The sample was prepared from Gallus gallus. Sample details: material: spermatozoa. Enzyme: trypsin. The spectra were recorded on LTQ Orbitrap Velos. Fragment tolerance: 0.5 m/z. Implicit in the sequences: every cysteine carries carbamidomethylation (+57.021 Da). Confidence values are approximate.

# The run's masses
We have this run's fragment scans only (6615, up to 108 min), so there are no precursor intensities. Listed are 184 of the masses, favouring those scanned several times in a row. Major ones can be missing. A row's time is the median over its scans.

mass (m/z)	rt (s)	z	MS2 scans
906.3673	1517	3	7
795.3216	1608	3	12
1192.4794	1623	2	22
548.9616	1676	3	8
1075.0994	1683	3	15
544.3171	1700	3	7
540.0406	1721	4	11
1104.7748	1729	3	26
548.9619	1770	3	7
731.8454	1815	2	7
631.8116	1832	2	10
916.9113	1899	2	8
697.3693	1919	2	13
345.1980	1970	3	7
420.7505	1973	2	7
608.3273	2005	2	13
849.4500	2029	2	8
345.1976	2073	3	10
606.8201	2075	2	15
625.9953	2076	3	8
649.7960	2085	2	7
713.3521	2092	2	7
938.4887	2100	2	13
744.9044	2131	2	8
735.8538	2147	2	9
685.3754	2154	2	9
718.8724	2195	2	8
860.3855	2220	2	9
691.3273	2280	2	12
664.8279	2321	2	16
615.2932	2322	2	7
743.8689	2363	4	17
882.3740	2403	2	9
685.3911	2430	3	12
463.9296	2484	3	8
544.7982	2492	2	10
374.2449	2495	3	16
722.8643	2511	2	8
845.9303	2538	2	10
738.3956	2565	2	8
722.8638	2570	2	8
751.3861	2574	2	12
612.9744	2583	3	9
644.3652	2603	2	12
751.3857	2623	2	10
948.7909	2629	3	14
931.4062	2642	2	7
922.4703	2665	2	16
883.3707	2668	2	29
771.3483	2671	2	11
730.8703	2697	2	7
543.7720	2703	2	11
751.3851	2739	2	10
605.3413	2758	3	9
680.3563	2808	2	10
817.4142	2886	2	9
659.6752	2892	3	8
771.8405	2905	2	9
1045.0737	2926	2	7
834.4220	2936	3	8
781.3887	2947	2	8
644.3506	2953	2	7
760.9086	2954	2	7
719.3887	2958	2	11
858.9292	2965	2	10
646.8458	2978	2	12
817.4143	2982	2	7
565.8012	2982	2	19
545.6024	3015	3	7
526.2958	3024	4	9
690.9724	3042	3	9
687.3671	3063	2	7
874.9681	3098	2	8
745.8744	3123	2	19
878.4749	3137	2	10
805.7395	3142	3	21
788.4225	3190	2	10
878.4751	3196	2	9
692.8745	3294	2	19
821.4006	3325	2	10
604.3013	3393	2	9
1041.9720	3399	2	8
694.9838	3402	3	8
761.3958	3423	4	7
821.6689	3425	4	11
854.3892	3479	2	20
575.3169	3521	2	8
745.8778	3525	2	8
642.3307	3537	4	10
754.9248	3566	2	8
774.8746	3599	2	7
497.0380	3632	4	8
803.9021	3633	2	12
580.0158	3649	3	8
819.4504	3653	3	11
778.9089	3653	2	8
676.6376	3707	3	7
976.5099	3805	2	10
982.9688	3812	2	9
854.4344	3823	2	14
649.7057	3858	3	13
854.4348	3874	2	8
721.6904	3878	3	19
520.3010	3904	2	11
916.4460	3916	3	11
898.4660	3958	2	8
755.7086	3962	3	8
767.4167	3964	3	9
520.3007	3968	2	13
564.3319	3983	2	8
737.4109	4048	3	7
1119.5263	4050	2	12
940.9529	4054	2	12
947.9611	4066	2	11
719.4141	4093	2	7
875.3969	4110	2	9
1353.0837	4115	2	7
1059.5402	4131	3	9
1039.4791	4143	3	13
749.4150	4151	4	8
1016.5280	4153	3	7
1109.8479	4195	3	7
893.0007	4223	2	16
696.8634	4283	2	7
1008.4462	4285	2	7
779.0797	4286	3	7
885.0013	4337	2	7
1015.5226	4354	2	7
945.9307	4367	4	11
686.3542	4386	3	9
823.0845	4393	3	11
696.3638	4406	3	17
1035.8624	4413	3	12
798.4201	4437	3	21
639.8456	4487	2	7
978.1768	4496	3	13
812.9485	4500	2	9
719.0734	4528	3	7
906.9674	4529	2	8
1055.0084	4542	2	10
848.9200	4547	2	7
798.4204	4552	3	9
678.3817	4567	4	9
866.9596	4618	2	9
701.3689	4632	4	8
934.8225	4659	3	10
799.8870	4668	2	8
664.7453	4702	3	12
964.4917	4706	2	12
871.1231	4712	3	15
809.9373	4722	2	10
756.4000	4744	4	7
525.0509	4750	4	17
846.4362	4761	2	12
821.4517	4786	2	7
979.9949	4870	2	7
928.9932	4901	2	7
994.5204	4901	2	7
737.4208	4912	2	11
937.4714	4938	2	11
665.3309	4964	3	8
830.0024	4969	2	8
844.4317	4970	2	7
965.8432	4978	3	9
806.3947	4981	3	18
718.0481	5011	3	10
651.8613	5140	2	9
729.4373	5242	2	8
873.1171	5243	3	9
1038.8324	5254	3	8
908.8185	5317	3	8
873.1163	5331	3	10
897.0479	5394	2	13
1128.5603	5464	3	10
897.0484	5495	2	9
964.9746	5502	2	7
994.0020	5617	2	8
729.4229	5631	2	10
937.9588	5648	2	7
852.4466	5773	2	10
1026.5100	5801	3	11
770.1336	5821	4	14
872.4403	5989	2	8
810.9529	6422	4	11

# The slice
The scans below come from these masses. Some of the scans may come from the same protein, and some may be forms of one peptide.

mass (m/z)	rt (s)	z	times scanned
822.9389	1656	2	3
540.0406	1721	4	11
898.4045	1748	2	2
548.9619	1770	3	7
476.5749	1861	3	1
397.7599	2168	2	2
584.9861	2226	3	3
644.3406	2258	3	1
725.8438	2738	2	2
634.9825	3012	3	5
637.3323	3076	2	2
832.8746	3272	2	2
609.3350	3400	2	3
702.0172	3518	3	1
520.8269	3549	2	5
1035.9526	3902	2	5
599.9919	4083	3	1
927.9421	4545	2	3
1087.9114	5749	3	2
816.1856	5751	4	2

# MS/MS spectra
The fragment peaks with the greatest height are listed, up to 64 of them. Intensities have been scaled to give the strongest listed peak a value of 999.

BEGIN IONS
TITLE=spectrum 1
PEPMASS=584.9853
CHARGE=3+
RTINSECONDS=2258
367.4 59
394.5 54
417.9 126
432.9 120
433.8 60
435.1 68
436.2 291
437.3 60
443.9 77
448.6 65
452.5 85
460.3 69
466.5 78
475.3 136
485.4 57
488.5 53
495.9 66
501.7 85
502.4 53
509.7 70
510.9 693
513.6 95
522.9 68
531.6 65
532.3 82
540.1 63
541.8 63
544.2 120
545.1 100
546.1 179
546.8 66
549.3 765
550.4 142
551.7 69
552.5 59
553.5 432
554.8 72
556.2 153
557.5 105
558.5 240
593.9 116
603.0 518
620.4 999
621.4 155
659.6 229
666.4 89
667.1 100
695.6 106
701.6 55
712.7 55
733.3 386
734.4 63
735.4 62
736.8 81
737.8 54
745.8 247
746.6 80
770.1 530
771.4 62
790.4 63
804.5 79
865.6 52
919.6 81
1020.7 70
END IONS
Sequences that fit:
1. TIHKVSPADALALM[+15.9949]NR - near certain
From: CN hydrolase domain-containing protein (LOC107056139, A0A8V0XW73)
Assignments:
620.4 y5
549.3 y4
510.9 b10++
770.1 y14++
603.0 b12++
733.3 y6 or b14++
436.2 y3
558.5 b11-H2O++
659.6 b13++
621.4 y5 isotope
550.4 y4 isotope
475.3 b9++
417.9 b8++
544.2 y10++
593.9 b12-H2O++
666.4 b6
532.3 y4-NH3
919.6 y8
804.5 y7
1020.7 b10
460.3 y8++
495.9 y9++
437.3 y3 isotope
701.6 y13++

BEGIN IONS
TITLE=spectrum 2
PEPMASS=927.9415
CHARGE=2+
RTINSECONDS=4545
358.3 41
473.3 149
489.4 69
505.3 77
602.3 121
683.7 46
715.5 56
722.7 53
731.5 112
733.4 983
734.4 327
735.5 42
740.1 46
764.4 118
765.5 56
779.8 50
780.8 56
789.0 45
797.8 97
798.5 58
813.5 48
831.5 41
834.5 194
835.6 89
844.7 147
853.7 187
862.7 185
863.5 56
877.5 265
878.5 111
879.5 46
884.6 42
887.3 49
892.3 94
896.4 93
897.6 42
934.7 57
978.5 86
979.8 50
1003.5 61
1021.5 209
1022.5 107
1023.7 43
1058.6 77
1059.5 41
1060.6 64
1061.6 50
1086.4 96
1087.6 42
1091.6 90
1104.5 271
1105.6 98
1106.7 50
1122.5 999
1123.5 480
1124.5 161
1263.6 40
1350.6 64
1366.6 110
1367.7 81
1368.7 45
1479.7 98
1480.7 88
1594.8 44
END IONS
Sequences that fit:
1. KSM[+15.9949]AASGDLGSTPFLDEL - near certain
From: Cytochrome b-c1 complex subunit 2, mitochondrial (UQCRC2, A0A8V0YZL1)
Assignments:
1122.5 b12
733.4 y6
1123.5 b12 isotope
734.4 y6 isotope
1104.5 b12-H2O
877.5 b9
1021.5 b11
834.5 y7
862.7 b17++
764.4 b8
878.5 b9 isotope
1366.6 b14
1022.5 b11 isotope
1105.6 b12-H2O isotope
1479.7 b15
1091.6 y10
835.6 y7 isotope
1480.7 b15 isotope
978.5 y9
1367.7 b14 isotope
505.3 b5
489.4 y4
1350.6 y13
1003.5 b11-H2O
715.5 y6-H2O
765.5 b8 isotope
1594.8 b16
358.3 y3-H2O
1263.6 y12

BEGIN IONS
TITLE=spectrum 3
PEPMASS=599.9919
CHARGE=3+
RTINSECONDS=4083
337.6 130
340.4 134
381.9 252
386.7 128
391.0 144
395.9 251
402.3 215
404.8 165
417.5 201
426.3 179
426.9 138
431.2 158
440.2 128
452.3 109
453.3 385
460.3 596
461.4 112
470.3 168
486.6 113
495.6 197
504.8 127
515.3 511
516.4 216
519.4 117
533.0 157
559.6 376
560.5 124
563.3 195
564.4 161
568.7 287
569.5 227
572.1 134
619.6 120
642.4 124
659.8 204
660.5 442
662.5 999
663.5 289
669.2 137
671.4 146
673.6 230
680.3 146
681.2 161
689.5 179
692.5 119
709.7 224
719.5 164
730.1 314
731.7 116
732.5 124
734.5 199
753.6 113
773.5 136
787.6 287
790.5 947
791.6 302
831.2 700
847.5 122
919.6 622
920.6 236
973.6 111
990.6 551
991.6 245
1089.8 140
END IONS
Sequences that fit:
1. HSDLKQVAEQFLNIR - near certain
From: Cytochrome b-c1 complex subunit 2, mitochondrial (UQCRC2, A0A8V0YZL1)
Assignments:
662.5 y5
790.5 y6
831.2 y14++
919.6 y7
460.3 y7++
990.6 y8
515.3 y4
453.3 b4
730.1 y12++
791.6 y6 isotope
663.5 y5 isotope
787.6 y13++
395.9 y6++ or b7-H2O++
991.6 y8 isotope
920.6 y7 isotope
673.6 y11++
516.4 y4 isotope
402.3 y3
563.3 b5-H2O
404.8 b7++
1089.8 y9
773.5 y6-NH3
504.8 b9++
642.4 b11++
973.6 y8-NH3

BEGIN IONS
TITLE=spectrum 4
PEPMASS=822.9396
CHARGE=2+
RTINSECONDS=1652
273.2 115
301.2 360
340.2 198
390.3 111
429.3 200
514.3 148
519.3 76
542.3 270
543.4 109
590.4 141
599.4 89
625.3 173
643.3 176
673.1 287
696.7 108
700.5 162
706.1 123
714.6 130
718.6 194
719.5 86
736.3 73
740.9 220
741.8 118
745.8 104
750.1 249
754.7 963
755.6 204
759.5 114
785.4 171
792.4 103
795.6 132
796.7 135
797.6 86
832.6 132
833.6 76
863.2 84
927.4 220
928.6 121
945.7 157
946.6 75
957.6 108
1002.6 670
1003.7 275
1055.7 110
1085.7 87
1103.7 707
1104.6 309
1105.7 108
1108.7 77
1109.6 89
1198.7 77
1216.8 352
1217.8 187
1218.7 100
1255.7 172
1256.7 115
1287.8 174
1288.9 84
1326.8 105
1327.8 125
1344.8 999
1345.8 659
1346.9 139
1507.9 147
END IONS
Sequences that fit:
1. HYGALTGLNKAETAAK - near certain
From: Phosphoglycerate mutase 1 (PGAM1, Q5ZLN1)
Assignments:
1344.8 y14
754.7 y15++
1103.7 y11
1002.6 y10
1345.8 y14 isotope
301.2 b2
1216.8 y12
1104.6 y11 isotope
673.1 y14++
1003.7 y10 isotope
542.3 b5
750.1 b15++
927.4 b9
429.3 b4
340.2 b3-H2O
718.6 y7
1217.8 y12 isotope
643.3 b6
1287.8 y13
625.3 b6-H2O
1255.7 b12
700.5 b7 or y7-H2O
945.7 y9
514.3 a5
1507.9 y15
590.4 y6
832.6 y8
714.6 b14++
1327.8 y14-NH3
1256.7 b12 isotope
273.2 a2
390.3 y4
1055.7 b10
543.4 b5 isotope
1326.8 y14-H2O
1109.6 b11-NH3
1085.7 y11-H2O
719.5 y7 isotope
1288.9 y13 isotope
1198.7 y12-H2O
1108.7 b11-H2O
833.6 y8 isotope
519.3 y5
946.6 y9 isotope

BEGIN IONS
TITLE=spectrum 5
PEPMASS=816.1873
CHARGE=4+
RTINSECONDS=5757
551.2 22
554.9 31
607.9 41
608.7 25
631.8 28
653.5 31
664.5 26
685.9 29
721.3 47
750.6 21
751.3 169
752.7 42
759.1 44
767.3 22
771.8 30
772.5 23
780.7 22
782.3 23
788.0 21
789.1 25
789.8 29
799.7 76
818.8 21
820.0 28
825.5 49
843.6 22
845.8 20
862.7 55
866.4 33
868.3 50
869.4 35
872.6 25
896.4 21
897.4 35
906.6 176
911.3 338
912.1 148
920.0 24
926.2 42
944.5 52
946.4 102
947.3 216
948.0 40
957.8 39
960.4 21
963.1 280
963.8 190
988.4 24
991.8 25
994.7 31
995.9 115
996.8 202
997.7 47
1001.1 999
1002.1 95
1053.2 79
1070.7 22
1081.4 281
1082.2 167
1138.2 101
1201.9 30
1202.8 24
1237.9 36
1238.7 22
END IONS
Sequences that fit:
1. YVIGLNEAQLGIVAPFWFKDTFVNAVGHR - very likely
From: Enoyl-CoA delta isomerase 1, mitochondrial (ECI1, A0A8V0YYX3)
Assignments:
911.3 y15++
1081.4 y19++
963.1 y26+++
995.9 y17++
946.4 y16++
988.4 b9

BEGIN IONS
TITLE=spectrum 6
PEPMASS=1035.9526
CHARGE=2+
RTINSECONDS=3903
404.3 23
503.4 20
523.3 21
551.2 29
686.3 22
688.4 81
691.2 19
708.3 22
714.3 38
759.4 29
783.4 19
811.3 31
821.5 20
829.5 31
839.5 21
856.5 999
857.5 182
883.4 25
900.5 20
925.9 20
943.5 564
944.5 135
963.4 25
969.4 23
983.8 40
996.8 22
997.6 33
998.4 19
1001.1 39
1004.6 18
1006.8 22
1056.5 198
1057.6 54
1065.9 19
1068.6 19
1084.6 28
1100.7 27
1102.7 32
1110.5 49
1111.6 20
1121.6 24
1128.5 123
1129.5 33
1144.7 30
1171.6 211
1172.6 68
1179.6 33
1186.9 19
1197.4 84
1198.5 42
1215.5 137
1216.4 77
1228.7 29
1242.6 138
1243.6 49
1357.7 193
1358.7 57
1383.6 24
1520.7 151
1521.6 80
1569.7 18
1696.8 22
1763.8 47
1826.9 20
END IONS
Sequences that fit:
1. FCGWYDADLSPAGQQEAR - near certain
From: Phosphoglycerate mutase 1 (PGAM1, Q5ZLN1)
Assignments:
856.5 y8
943.5 y9
1171.6 y11
1056.5 y10
1357.7 y13
857.5 y8 isotope
1520.7 y14
1242.6 y12
1215.5 b10
944.5 y9 isotope
1128.5 b9
1197.4 b10-H2O
688.4 y6
1521.6 y14 isotope
1216.4 b10 isotope
1172.6 y11 isotope
1358.7 y13 isotope
1057.6 y10 isotope
1110.5 b9-H2O
1243.6 y12 isotope
1763.8 y16
714.3 b5
1129.5 b9 isotope
811.3 b6-H2O
759.4 y7
551.2 b4
1383.6 b12
1696.8 b15
686.3 a5
839.5 y8-NH3
523.3 a4
900.5 b7
1111.6 b9-H2O isotope

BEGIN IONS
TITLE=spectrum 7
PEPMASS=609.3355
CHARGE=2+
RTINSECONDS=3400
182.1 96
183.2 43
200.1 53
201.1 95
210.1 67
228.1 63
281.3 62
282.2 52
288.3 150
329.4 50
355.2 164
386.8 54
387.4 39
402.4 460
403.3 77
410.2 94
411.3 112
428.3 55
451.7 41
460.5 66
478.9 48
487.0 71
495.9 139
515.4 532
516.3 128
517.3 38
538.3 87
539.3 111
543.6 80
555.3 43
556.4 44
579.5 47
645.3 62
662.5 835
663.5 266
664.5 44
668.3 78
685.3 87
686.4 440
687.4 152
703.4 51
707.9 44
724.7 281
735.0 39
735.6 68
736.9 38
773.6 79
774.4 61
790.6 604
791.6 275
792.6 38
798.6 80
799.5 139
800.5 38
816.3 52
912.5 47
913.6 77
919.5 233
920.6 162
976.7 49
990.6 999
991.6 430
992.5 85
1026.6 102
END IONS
Compared with scan 3, this peptide measures about 580.30 Da lighter. Recurring here: that scan's y3, y4, y5, y6, y7, y7++ and y8.
Sequences that fit:
1. QVAEQFLNIR - near certain
From: Cytochrome b-c1 complex subunit 2, mitochondrial (UQCRC2, A0A8V0YZL1)
Assignments:
990.6 y8
662.5 y5
790.6 y6
515.4 y4
402.4 y3
686.4 b6-NH3
991.6 y8 isotope
791.6 y6 isotope
663.5 y5 isotope
919.5 y7
920.6 y7 isotope
687.4 b6-NH3 isotope
288.3 y2
495.9 y8++
799.5 b7-NH3
516.3 y4 isotope
411.3 b4-NH3
539.3 b5-NH3
1026.6 b9-NH3
410.2 b4-H2O
538.3 b5-H2O
773.6 y6-NH3
403.3 y3 isotope
210.1 b2-H2O
460.5 y7++
228.1 b2
281.3 b3-H2O
428.3 b4
816.3 b7
703.4 b6
912.5 b8-H2O
556.4 b5
800.5 b7-NH3 isotope

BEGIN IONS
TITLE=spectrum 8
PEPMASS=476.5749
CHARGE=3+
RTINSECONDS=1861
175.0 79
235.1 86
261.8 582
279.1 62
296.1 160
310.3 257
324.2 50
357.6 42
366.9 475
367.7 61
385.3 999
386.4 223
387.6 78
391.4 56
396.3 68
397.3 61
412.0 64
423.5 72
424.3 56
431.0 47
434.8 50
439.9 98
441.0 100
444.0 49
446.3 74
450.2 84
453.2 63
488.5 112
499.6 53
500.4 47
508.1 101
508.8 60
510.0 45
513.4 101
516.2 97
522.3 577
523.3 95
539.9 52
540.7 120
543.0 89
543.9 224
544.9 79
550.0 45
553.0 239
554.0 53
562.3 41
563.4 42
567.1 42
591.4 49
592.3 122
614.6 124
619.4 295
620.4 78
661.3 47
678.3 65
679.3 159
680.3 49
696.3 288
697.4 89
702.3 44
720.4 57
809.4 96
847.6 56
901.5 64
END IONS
Sequences that fit:
1. CYEKDLPHPLR - near certain
From: CN hydrolase domain-containing protein (LOC107056139, A0A8V0XW73)
Assignments:
385.3 y3
261.8 y4++
522.3 y4 or b8++
366.9 y6++
619.4 y5
696.3 b5
310.3 y5++
553.0 y9++
543.9 y9-H2O++
386.4 y3 isotope
296.1 a2
679.3 b5-NH3
488.5 y8++
513.4 b8-H2O++
809.4 b6
697.4 b5 isotope
175.0 y1
620.4 y5 isotope
678.3 b5-H2O
453.2 b3
847.6 y7
324.2 b2
680.3 b5-NH3 isotope

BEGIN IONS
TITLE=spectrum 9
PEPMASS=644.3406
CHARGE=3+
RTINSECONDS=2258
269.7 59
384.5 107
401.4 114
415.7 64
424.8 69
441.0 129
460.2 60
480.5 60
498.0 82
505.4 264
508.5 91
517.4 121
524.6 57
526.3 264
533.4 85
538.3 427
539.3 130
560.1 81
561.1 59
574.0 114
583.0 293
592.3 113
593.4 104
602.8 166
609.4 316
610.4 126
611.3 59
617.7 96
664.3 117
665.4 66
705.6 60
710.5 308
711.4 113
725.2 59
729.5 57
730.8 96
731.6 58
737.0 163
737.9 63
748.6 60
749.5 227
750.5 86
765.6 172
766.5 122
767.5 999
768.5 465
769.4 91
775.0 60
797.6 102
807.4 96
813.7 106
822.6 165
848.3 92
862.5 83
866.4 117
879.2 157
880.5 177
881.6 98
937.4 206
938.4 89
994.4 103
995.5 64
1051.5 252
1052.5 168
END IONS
Sequences that fit:
1. AGSRYETTANLGTAHLLR - near certain
From: Cytochrome b-c1 complex subunit 2, mitochondrial (UQCRC2, A0A8V0YZL1)
Assignments:
767.5 y7
768.5 y7 isotope
538.3 y4
609.4 y5
710.5 y6
583.0 b11++
526.3 b10++
1051.5 b10
749.5 y7-H2O
937.4 b9
880.5 y8
1052.5 b10 isotope
822.6 b16++
879.2 b17++
539.3 y4 isotope
441.0 y8++
610.4 y5 isotope
517.4 b10-H2O++ or b5-H2O
664.3 b6
866.4 b8
401.4 y3
711.4 y6 isotope
994.4 y9
881.6 y8 isotope
938.4 b9 isotope
750.5 y7-H2O isotope
533.4 y10++
862.5 y8-H2O
498.0 y9++
665.4 b6 isotope
995.5 y9 isotope
269.7 y4++

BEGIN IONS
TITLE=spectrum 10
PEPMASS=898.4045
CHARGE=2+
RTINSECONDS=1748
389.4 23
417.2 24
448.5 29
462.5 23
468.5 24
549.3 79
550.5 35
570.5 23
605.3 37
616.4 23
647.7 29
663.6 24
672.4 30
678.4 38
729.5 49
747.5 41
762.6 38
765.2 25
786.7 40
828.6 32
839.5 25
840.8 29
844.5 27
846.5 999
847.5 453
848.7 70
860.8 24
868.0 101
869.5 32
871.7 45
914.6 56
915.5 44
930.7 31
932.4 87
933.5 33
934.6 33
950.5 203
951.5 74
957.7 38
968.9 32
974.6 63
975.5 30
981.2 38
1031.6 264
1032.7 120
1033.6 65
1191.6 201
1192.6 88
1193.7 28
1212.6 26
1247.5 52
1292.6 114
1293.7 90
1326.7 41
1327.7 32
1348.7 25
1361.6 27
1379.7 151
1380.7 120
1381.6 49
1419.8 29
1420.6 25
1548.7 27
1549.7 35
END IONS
Sequences that fit:
1. STDLSTCGQPAETAETK - near certain
From: CN hydrolase domain-containing protein (LOC107056139, A0A8V0XW73)
Assignments:
846.5 y8
847.5 y8 isotope
1031.6 y10
950.5 b9
1191.6 y11
1379.7 y13
1380.7 y13 isotope
1032.7 y10 isotope
1292.6 y12
1293.7 y12 isotope
1192.6 y11 isotope
932.4 b9-H2O
549.3 y5
951.5 b9 isotope
974.6 y9
1247.5 b12
678.4 y6
605.3 b6
975.5 y9 isotope
1548.7 b15
1348.7 b13
417.2 b4

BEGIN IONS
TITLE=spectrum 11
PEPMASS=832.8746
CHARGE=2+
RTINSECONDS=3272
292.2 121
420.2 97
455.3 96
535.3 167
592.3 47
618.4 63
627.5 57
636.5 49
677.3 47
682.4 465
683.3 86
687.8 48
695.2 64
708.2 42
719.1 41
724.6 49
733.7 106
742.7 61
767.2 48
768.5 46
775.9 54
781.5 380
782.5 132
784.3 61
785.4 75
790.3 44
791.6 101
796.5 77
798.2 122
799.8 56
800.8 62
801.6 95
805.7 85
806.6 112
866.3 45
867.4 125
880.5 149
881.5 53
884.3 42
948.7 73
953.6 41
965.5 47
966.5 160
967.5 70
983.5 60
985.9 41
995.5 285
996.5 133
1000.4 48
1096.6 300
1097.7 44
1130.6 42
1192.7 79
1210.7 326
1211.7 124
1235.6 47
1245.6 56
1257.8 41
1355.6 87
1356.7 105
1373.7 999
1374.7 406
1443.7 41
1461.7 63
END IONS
Sequences that fit:
1. YQYNTDVVFDSEGK - near certain
From: CN hydrolase domain-containing protein (LOC107056139, A0A8V0XW73)
Assignments:
1373.7 y12
682.4 y6
1374.7 y12 isotope
781.5 y7
1210.7 y11
1096.6 y10
995.5 y9
535.3 y5
966.5 b8-NH3
880.5 y8
996.5 y9 isotope
782.5 y7 isotope
867.4 b7-NH3
1211.7 y11 isotope
292.2 b2
1356.7 y12-NH3
420.2 y4
455.3 b3
683.3 y6 isotope
1192.7 y11-H2O
785.4 b6
967.5 b8-NH3 isotope
1461.7 b12
983.5 b8
1245.6 b10
881.5 y8 isotope
965.5 b8-H2O
768.5 b6-NH3
1097.7 y10 isotope
1130.6 b9
1443.7 b12-H2O

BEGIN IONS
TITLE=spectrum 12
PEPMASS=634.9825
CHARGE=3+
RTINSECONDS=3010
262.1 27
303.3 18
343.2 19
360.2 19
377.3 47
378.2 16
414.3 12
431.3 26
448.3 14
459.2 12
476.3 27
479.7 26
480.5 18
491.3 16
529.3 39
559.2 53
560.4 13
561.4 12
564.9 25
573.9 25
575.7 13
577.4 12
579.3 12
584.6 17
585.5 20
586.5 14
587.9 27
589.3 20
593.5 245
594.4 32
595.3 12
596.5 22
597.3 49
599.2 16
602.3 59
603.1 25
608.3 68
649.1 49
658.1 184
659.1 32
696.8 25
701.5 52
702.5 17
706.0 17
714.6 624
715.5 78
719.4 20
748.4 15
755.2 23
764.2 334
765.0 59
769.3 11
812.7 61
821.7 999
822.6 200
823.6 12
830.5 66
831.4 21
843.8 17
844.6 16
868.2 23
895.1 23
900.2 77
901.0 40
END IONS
Sequences that fit:
1. NM[+15.9949]DVLEGAVKEAAQQGAR - near certain
From: CN hydrolase domain-containing protein (LOC107056139, A0A8V0XW73)
Assignments:
821.7 y16++
714.6 y14++
764.2 y15++
593.5 y12++
658.1 y13++
830.5 y8
701.5 y7
529.3 y10++
262.1 b2
476.3 b4
431.3 y4
479.7 y9++
564.9 y11++
895.1 y17++
831.4 y8 isotope
702.5 y7 isotope

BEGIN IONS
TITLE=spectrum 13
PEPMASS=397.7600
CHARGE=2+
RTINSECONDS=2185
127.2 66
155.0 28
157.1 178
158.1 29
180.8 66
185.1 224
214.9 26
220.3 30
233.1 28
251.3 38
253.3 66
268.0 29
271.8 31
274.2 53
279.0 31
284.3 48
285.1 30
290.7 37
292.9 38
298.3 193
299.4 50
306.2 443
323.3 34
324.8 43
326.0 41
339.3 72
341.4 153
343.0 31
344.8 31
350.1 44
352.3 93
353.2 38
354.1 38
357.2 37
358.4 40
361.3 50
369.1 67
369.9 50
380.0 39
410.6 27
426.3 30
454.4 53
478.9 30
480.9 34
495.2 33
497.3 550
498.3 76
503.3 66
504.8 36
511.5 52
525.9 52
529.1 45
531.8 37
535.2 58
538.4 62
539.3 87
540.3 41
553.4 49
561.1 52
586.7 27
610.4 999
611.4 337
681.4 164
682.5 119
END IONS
Sequences that fit:
1. IAIVGPPK - very likely
From: Adenylate kinase 9 (AK9, A0A8V0YPK2)
Assignments:
610.4 y6
497.3 y5
611.4 y6 isotope
185.1 b2
298.3 b3
157.1 a2
681.4 y7
341.4 y3 or y7++
498.3 y5 isotope
454.4 b5

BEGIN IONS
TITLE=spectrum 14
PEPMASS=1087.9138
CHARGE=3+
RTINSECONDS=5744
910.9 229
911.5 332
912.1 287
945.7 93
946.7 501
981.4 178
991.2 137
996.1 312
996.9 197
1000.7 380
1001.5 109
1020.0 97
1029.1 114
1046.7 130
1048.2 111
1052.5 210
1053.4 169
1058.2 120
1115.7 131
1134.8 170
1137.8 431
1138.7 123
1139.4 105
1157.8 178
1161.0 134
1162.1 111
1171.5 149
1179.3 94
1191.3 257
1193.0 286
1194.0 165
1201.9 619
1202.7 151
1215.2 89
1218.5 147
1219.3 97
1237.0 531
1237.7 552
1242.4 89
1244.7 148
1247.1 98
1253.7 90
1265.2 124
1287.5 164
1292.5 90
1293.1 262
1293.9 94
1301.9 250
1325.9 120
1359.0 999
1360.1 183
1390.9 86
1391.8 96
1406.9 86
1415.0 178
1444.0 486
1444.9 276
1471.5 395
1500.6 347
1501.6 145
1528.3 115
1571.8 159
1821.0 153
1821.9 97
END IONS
Same neutral mass as scan 5, at another charge and at about the same time. The peaks in common include that scan's y15++, y16++ and y17++.
Sequences that fit:
1. YVIGLNEAQLGIVAPFWFKDTFVNAVGHR - near certain
From: Enoyl-CoA delta isomerase 1, mitochondrial (ECI1, A0A8V0YYX3)
Assignments:
1359.0 y24++
1201.9 y21++
1237.0 y22++
946.7 y16++
1444.0 y26++
1137.8 y20++
1000.7 y9 or y27+++
1500.6 y27++
996.1 y17++
1301.9 y23++
910.9 y15++
1052.5 y18++
1821.0 y15
1115.7 y10
1821.9 y15 isotope
1253.7 b12-H2O
1390.9 y12

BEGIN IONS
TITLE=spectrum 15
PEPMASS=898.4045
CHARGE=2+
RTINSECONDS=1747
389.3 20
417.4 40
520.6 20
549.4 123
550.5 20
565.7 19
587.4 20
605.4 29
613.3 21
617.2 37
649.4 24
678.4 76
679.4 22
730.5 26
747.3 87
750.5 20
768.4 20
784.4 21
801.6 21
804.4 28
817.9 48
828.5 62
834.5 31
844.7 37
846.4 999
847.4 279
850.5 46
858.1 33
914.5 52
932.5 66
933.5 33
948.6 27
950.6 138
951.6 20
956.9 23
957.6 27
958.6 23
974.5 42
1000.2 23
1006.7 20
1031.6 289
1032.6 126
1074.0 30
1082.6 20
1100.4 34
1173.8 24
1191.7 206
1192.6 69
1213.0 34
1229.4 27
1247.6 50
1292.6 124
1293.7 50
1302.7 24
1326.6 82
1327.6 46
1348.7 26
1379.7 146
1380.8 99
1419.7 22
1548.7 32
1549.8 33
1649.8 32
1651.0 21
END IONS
Same precursor as scan 10 and at about the same time. The peaks in common include that scan's y5, y6, y8, y9, y10, y11, y12 and y13.
Sequences that fit:
1. STDLSTCGQPAETAETK - near certain
From: CN hydrolase domain-containing protein (LOC107056139, A0A8V0XW73)
Assignments:
846.4 y8
1031.6 y10
847.4 y8 isotope
1191.7 y11
1379.7 y13
950.6 b9
1032.6 y10 isotope
1292.6 y12
549.4 y5
1380.8 y13 isotope
747.3 y14++ or b7-H2O
678.4 y6
1192.6 y11 isotope
932.5 b9-H2O
828.5 y8-H2O
1247.6 b12
1293.7 y12 isotope
974.5 y9
417.4 b4
1549.8 b15 isotope
1649.8 b16
1548.7 b15
605.4 b6
957.6 y9-NH3
1348.7 b13
679.4 y6 isotope
1419.7 b14
587.4 b6-H2O
389.3 a4
550.5 y5 isotope
951.6 b9 isotope

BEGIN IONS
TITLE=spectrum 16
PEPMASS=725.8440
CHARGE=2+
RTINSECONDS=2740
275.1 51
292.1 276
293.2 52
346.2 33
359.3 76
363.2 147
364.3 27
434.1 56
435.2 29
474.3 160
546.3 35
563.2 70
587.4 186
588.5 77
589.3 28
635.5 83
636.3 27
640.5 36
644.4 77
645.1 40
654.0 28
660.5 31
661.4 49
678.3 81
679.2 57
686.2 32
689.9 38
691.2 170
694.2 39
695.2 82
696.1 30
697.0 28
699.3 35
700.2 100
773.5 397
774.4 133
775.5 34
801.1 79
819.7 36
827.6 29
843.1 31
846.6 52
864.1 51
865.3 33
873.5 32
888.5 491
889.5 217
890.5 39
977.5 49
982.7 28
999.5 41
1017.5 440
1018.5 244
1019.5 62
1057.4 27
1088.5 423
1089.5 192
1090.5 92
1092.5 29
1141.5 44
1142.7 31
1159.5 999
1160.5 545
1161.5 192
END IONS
Sequences that fit:
1. YQAAEDGELDLAR - near certain
From: Acyl-coenzyme A thioesterase 1 (LOC428872, A0A8V0ZG55)
Assignments:
1159.5 y11
1160.5 y11 isotope
888.5 y8
1017.5 y9
1088.5 y10
773.5 y7
292.1 b2
1018.5 y9 isotope
889.5 y8 isotope
1089.5 y10 isotope
587.4 y5
474.3 y4
363.2 b3
774.4 y7 isotope
635.5 y12-H2O++
678.3 b6
588.5 y5 isotope
644.4 y12++
359.3 y3
563.2 b5
434.1 b4
275.1 b2-NH3
977.5 b9
1141.5 y11-H2O
999.5 y9-H2O
699.3 y6-NH3
546.3 b5-NH3
346.2 b3-NH3
1142.7 y11-H2O isotope
1092.5 b10
364.3 b3 isotope

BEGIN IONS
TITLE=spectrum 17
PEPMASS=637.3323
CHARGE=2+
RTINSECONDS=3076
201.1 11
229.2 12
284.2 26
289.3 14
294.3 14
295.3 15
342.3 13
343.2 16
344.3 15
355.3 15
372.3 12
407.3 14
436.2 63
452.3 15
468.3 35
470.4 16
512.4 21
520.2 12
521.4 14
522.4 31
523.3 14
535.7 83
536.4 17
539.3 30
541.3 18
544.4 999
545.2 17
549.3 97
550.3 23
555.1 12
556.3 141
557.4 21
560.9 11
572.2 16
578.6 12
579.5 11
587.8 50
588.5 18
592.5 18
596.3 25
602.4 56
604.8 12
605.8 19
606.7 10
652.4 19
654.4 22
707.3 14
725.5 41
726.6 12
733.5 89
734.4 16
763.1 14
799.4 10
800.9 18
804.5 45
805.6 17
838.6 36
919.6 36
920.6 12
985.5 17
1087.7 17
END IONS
Against scan 1, the neutral mass is about 479.28 Da lighter. The peaks in common include that scan's y3, y4, y7, y8 and y10++.
Sequences that fit:
1. VSPADALALM[+15.9949]NR - near certain
From: CN hydrolase domain-containing protein (LOC107056139, A0A8V0XW73)
Assignments:
544.4 y10++
549.3 y4
733.5 y6
535.7 y10-H2O++ or y10-NH3++
436.2 y3
602.4 y5-H2O
587.8 y11++
804.5 y7
725.5 b8
919.6 y8
838.6 b9
284.2 b3
550.3 y4 isotope
654.4 b7
805.6 y7 isotope
734.4 y6 isotope
920.6 y8 isotope
726.6 b8 isotope

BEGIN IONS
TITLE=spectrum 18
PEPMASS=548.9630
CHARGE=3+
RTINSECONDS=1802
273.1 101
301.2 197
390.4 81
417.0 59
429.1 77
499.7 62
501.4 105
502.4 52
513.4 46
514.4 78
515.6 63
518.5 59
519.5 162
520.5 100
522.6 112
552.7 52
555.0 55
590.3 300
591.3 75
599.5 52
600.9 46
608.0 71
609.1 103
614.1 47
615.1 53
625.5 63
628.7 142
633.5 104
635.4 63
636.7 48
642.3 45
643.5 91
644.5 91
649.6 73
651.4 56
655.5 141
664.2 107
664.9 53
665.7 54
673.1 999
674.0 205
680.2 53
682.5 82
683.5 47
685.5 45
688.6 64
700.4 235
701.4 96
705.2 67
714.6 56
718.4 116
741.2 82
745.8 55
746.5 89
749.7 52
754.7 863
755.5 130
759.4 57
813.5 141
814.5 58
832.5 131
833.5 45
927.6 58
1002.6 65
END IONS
Same neutral mass as scan 4, in a different charge state, but 2 min later. Shared peaks include scan 4's b14++, y4, y6, y7, y8, y10, y14++ and y15++.
Sequences that fit:
1. HYGALTGLNKAETAAK - near certain
From: Phosphoglycerate mutase 1 (PGAM1, Q5ZLN1)
Assignments:
673.1 y14++
754.7 y15++
590.3 y6
700.4 b7
301.2 b2
519.5 y5 or b10-H2O++
628.7 b12++
813.5 b8
832.5 y8
718.4 y7
609.1 y12++
273.1 a2
643.5 b6
390.4 y4
591.3 y6 isotope
1002.6 y10
714.6 b14++
833.5 y8 isotope

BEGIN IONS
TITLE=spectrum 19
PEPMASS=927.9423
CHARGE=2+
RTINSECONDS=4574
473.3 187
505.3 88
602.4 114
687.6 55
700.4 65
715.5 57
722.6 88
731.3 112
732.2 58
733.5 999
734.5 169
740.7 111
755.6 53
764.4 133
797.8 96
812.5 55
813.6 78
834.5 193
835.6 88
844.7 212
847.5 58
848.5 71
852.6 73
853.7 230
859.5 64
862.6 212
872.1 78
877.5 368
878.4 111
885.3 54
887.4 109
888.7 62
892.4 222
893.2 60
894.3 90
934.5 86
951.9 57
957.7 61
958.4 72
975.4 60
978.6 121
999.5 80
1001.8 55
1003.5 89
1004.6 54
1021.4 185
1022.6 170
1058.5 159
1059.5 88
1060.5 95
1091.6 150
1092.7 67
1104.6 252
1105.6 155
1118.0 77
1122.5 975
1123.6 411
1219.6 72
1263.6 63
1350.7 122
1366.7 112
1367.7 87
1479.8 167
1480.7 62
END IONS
The same precursor as scan 2 and at about the same time. The peaks in common include that scan's b15, b17++, y6, y7, y9, y10, y12 and y13.
Sequences that fit:
1. KSM[+15.9949]AASGDLGSTPFLDEL - near certain
From: Cytochrome b-c1 complex subunit 2, mitochondrial (UQCRC2, A0A8V0YZL1)
Assignments:
733.5 y6
1122.5 b12
1123.6 b12 isotope
877.5 b9
1104.6 b12-H2O
862.6 b17++
834.5 y7
1021.4 b11
734.5 y6 isotope
1479.8 b15
1091.6 y10
764.4 b8
1350.7 y13
978.6 y9
1366.7 b14
878.4 b9 isotope
1003.5 b11-H2O
505.3 b5
835.6 y7 isotope
1367.7 b14 isotope
934.5 b10
1219.6 b13
1092.7 y10 isotope
859.5 b9-H2O
1263.6 y12
1480.7 b15 isotope
715.5 y6-H2O

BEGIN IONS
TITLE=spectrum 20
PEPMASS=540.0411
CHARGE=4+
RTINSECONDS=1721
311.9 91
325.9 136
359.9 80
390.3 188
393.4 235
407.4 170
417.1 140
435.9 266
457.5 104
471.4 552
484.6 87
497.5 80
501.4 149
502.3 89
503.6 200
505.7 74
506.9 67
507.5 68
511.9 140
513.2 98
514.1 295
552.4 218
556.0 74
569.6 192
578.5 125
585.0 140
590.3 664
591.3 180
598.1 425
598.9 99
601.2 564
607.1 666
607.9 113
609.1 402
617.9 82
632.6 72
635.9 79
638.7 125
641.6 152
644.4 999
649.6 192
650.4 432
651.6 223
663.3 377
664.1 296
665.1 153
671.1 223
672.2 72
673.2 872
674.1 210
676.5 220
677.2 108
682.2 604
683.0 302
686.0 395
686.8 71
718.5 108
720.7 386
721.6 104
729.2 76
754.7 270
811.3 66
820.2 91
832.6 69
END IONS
Relative to scan 18, this peptide measures about 512.27 Da heavier. The peaks in common include that scan's y4, y6, y7, y8, y12++, y14++ and y15++.
Sequences that fit:
1. LNERHYGALTGLNKAETAAK - near certain
From: Phosphoglycerate mutase 1 (PGAM1, Q5ZLN1)
Assignments:
644.4 y13++
673.2 y14++
607.1 b11++
590.3 y6
682.2 y19+++
601.2 y17+++
471.4 b8++
650.4 b5
609.1 y12++
720.7 b13++
663.3 b12++
754.7 y15++
435.9 b7++
651.6 b5 isotope
552.4 y11++
390.3 y4
591.3 y6 isotope
407.4 b6++
325.9 b5++
578.5 b10++
718.5 y7
820.2 b15++
359.9 y7++
832.6 y8

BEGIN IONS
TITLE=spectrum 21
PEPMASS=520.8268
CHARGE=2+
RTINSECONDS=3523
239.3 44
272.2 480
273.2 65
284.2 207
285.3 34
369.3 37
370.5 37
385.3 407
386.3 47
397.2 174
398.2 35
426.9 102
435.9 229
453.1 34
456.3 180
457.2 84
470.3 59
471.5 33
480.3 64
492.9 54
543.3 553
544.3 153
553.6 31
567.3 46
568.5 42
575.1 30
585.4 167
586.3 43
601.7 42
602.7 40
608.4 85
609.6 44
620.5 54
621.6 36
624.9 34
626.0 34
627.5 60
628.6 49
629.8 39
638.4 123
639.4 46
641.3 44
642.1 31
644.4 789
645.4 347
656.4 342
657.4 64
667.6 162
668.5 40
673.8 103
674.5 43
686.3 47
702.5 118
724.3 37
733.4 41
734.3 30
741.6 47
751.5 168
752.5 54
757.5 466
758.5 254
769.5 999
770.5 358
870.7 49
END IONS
Sequences that fit:
1. GLIITSAIPR - near certain
From: Enoyl-CoA delta isomerase 1, mitochondrial (ECI1, A0A8V0YYX3)
Assignments:
769.5 b8
644.4 y6
543.3 y5
272.2 y2
757.5 y7
385.3 y3
770.5 b8 isotope
645.4 y6 isotope
656.4 b7
758.5 y7 isotope
435.9 y8++
284.2 b3
456.3 y4
397.2 b4
751.5 b8-H2O
585.4 b6
544.3 y5 isotope
638.4 b7-H2O
426.9 y8-H2O++
480.3 b5-H2O
657.4 b7 isotope
470.3 a5
752.5 b8-H2O isotope
386.3 y3 isotope
567.3 b6-H2O
639.4 b7-H2O isotope
586.3 b6 isotope
369.3 a4
398.2 b4 isotope

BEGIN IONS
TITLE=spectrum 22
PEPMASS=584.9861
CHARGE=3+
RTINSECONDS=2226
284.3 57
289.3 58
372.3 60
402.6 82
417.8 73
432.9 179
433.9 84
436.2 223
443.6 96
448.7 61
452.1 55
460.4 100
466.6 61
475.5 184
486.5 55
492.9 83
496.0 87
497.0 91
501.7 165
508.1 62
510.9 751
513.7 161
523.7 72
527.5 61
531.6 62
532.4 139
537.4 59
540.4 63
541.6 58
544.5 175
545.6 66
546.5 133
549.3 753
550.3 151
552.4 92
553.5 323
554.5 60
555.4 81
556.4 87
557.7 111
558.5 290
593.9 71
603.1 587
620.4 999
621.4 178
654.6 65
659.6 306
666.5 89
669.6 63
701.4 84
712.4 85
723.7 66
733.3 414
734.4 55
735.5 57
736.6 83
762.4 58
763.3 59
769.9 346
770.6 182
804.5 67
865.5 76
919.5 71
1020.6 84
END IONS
The same precursor as scan 1. The peaks in common include scan 1's y5, y7, y8, y8++, y9++, y10++, y13++ and y14++.
Sequences that fit:
1. TIHKVSPADALALM[+15.9949]NR - near certain
From: CN hydrolase domain-containing protein (LOC107056139, A0A8V0XW73)
Assignments:
620.4 y5
549.3 y4
510.9 b10++
603.1 b12++
733.3 y6 or b14++
769.9 y14++
659.6 b13++
558.5 b11-H2O++
436.2 y3
475.5 b9++
621.4 y5 isotope
544.5 y10++
501.7 b10-H2O++
550.3 y4 isotope
460.4 y8++
666.5 b6
496.0 y9++
1020.6 b10
701.4 y13++
402.6 b12+++ or y7++
417.8 b8++
919.5 y8
804.5 y7
763.3 b7
289.3 y2

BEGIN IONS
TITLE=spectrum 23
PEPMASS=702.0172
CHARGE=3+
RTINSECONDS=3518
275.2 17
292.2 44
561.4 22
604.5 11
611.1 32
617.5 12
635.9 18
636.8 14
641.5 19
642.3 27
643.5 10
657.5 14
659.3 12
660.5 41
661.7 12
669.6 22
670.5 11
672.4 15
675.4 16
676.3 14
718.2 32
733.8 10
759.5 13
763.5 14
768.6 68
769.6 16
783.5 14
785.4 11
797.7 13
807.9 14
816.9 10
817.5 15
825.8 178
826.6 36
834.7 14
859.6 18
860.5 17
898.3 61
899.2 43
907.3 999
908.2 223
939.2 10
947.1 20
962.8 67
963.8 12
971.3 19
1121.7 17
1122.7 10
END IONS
Sequences that fit:
1. YQYNTDVVFDSEGKLVAR - near certain
From: CN hydrolase domain-containing protein (LOC107056139, A0A8V0XW73)
Assignments:
907.3 y16++
825.8 y15++
768.6 y14++
292.2 b2
660.5 y12++
718.2 y13++
611.1 y11++
561.4 y10++

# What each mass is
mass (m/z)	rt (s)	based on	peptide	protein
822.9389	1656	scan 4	HYGALTGLNKAETAAK	PGAM1
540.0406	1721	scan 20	LNERHYGALTGLNKAETAAK	PGAM1
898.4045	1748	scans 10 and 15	STDLSTCGQPAETAETK	CN hydrolase domain-containing protein (A0A8V0XW73)
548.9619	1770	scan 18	HYGALTGLNKAETAAK	PGAM1
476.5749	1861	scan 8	CYEKDLPHPLR	CN hydrolase domain-containing protein (A0A8V0XW73)
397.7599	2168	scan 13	IAIVGPPK	AK9
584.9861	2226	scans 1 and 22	TIHKVSPADALALM[+15.9949]NR	CN hydrolase domain-containing protein (A0A8V0XW73)
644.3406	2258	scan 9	AGSRYETTANLGTAHLLR	UQCRC2
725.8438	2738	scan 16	YQAAEDGELDLAR	Acyl-coenzyme A thioesterase 1 (A0A8V0ZG55)
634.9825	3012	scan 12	NM[+15.9949]DVLEGAVKEAAQQGAR	CN hydrolase domain-containing protein (A0A8V0XW73)
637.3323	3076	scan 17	VSPADALALM[+15.9949]NR	CN hydrolase domain-containing protein (A0A8V0XW73)
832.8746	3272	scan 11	YQYNTDVVFDSEGK	CN hydrolase domain-containing protein (A0A8V0XW73)
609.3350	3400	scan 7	QVAEQFLNIR	UQCRC2
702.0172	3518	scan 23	YQYNTDVVFDSEGKLVAR	CN hydrolase domain-containing protein (A0A8V0XW73)
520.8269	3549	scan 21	GLIITSAIPR	ECI1
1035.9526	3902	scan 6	FCGWYDADLSPAGQQEAR	PGAM1
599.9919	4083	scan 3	HSDLKQVAEQFLNIR	UQCRC2
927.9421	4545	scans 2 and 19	KSM[+15.9949]AASGDLGSTPFLDEL	UQCRC2
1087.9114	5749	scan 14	YVIGLNEAQLGIVAPFWFKDTFVNAVGHR	ECI1
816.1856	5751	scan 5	YVIGLNEAQLGIVAPFWFKDTFVNAVGHR	ECI1

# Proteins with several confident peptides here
- Scans 1, 8, 10, 11, 12, 15, 17, 22 and 23: 7 peptides of CN hydrolase domain-containing protein (LOC107056139, A0A8V0XW73). These scans cover residues 40-73, 158-175, 409-425 and 483-493 of its 506 residues.
- Scans 2, 3, 7, 9 and 19: 4 peptides of Cytochrome b-c1 complex subunit 2, mitochondrial (UQCRC2, A0A8V0YZL1). These scans cover residues 104-121, 264-278 and 473-490 of its 490 residues.
- Scans 4, 6, 18 and 20: 3 peptides of Phosphoglycerate mutase 1 (PGAM1, Q5ZLN1). These scans cover residues 22-39 and 87-106 of its 254 residues.
- Scans 5, 14 and 21: 2 peptides of Enoyl-CoA delta isomerase 1, mitochondrial (ECI1, A0A8V0YYX3). These scans cover residues 129-138 and 208-236 of its 338 residues.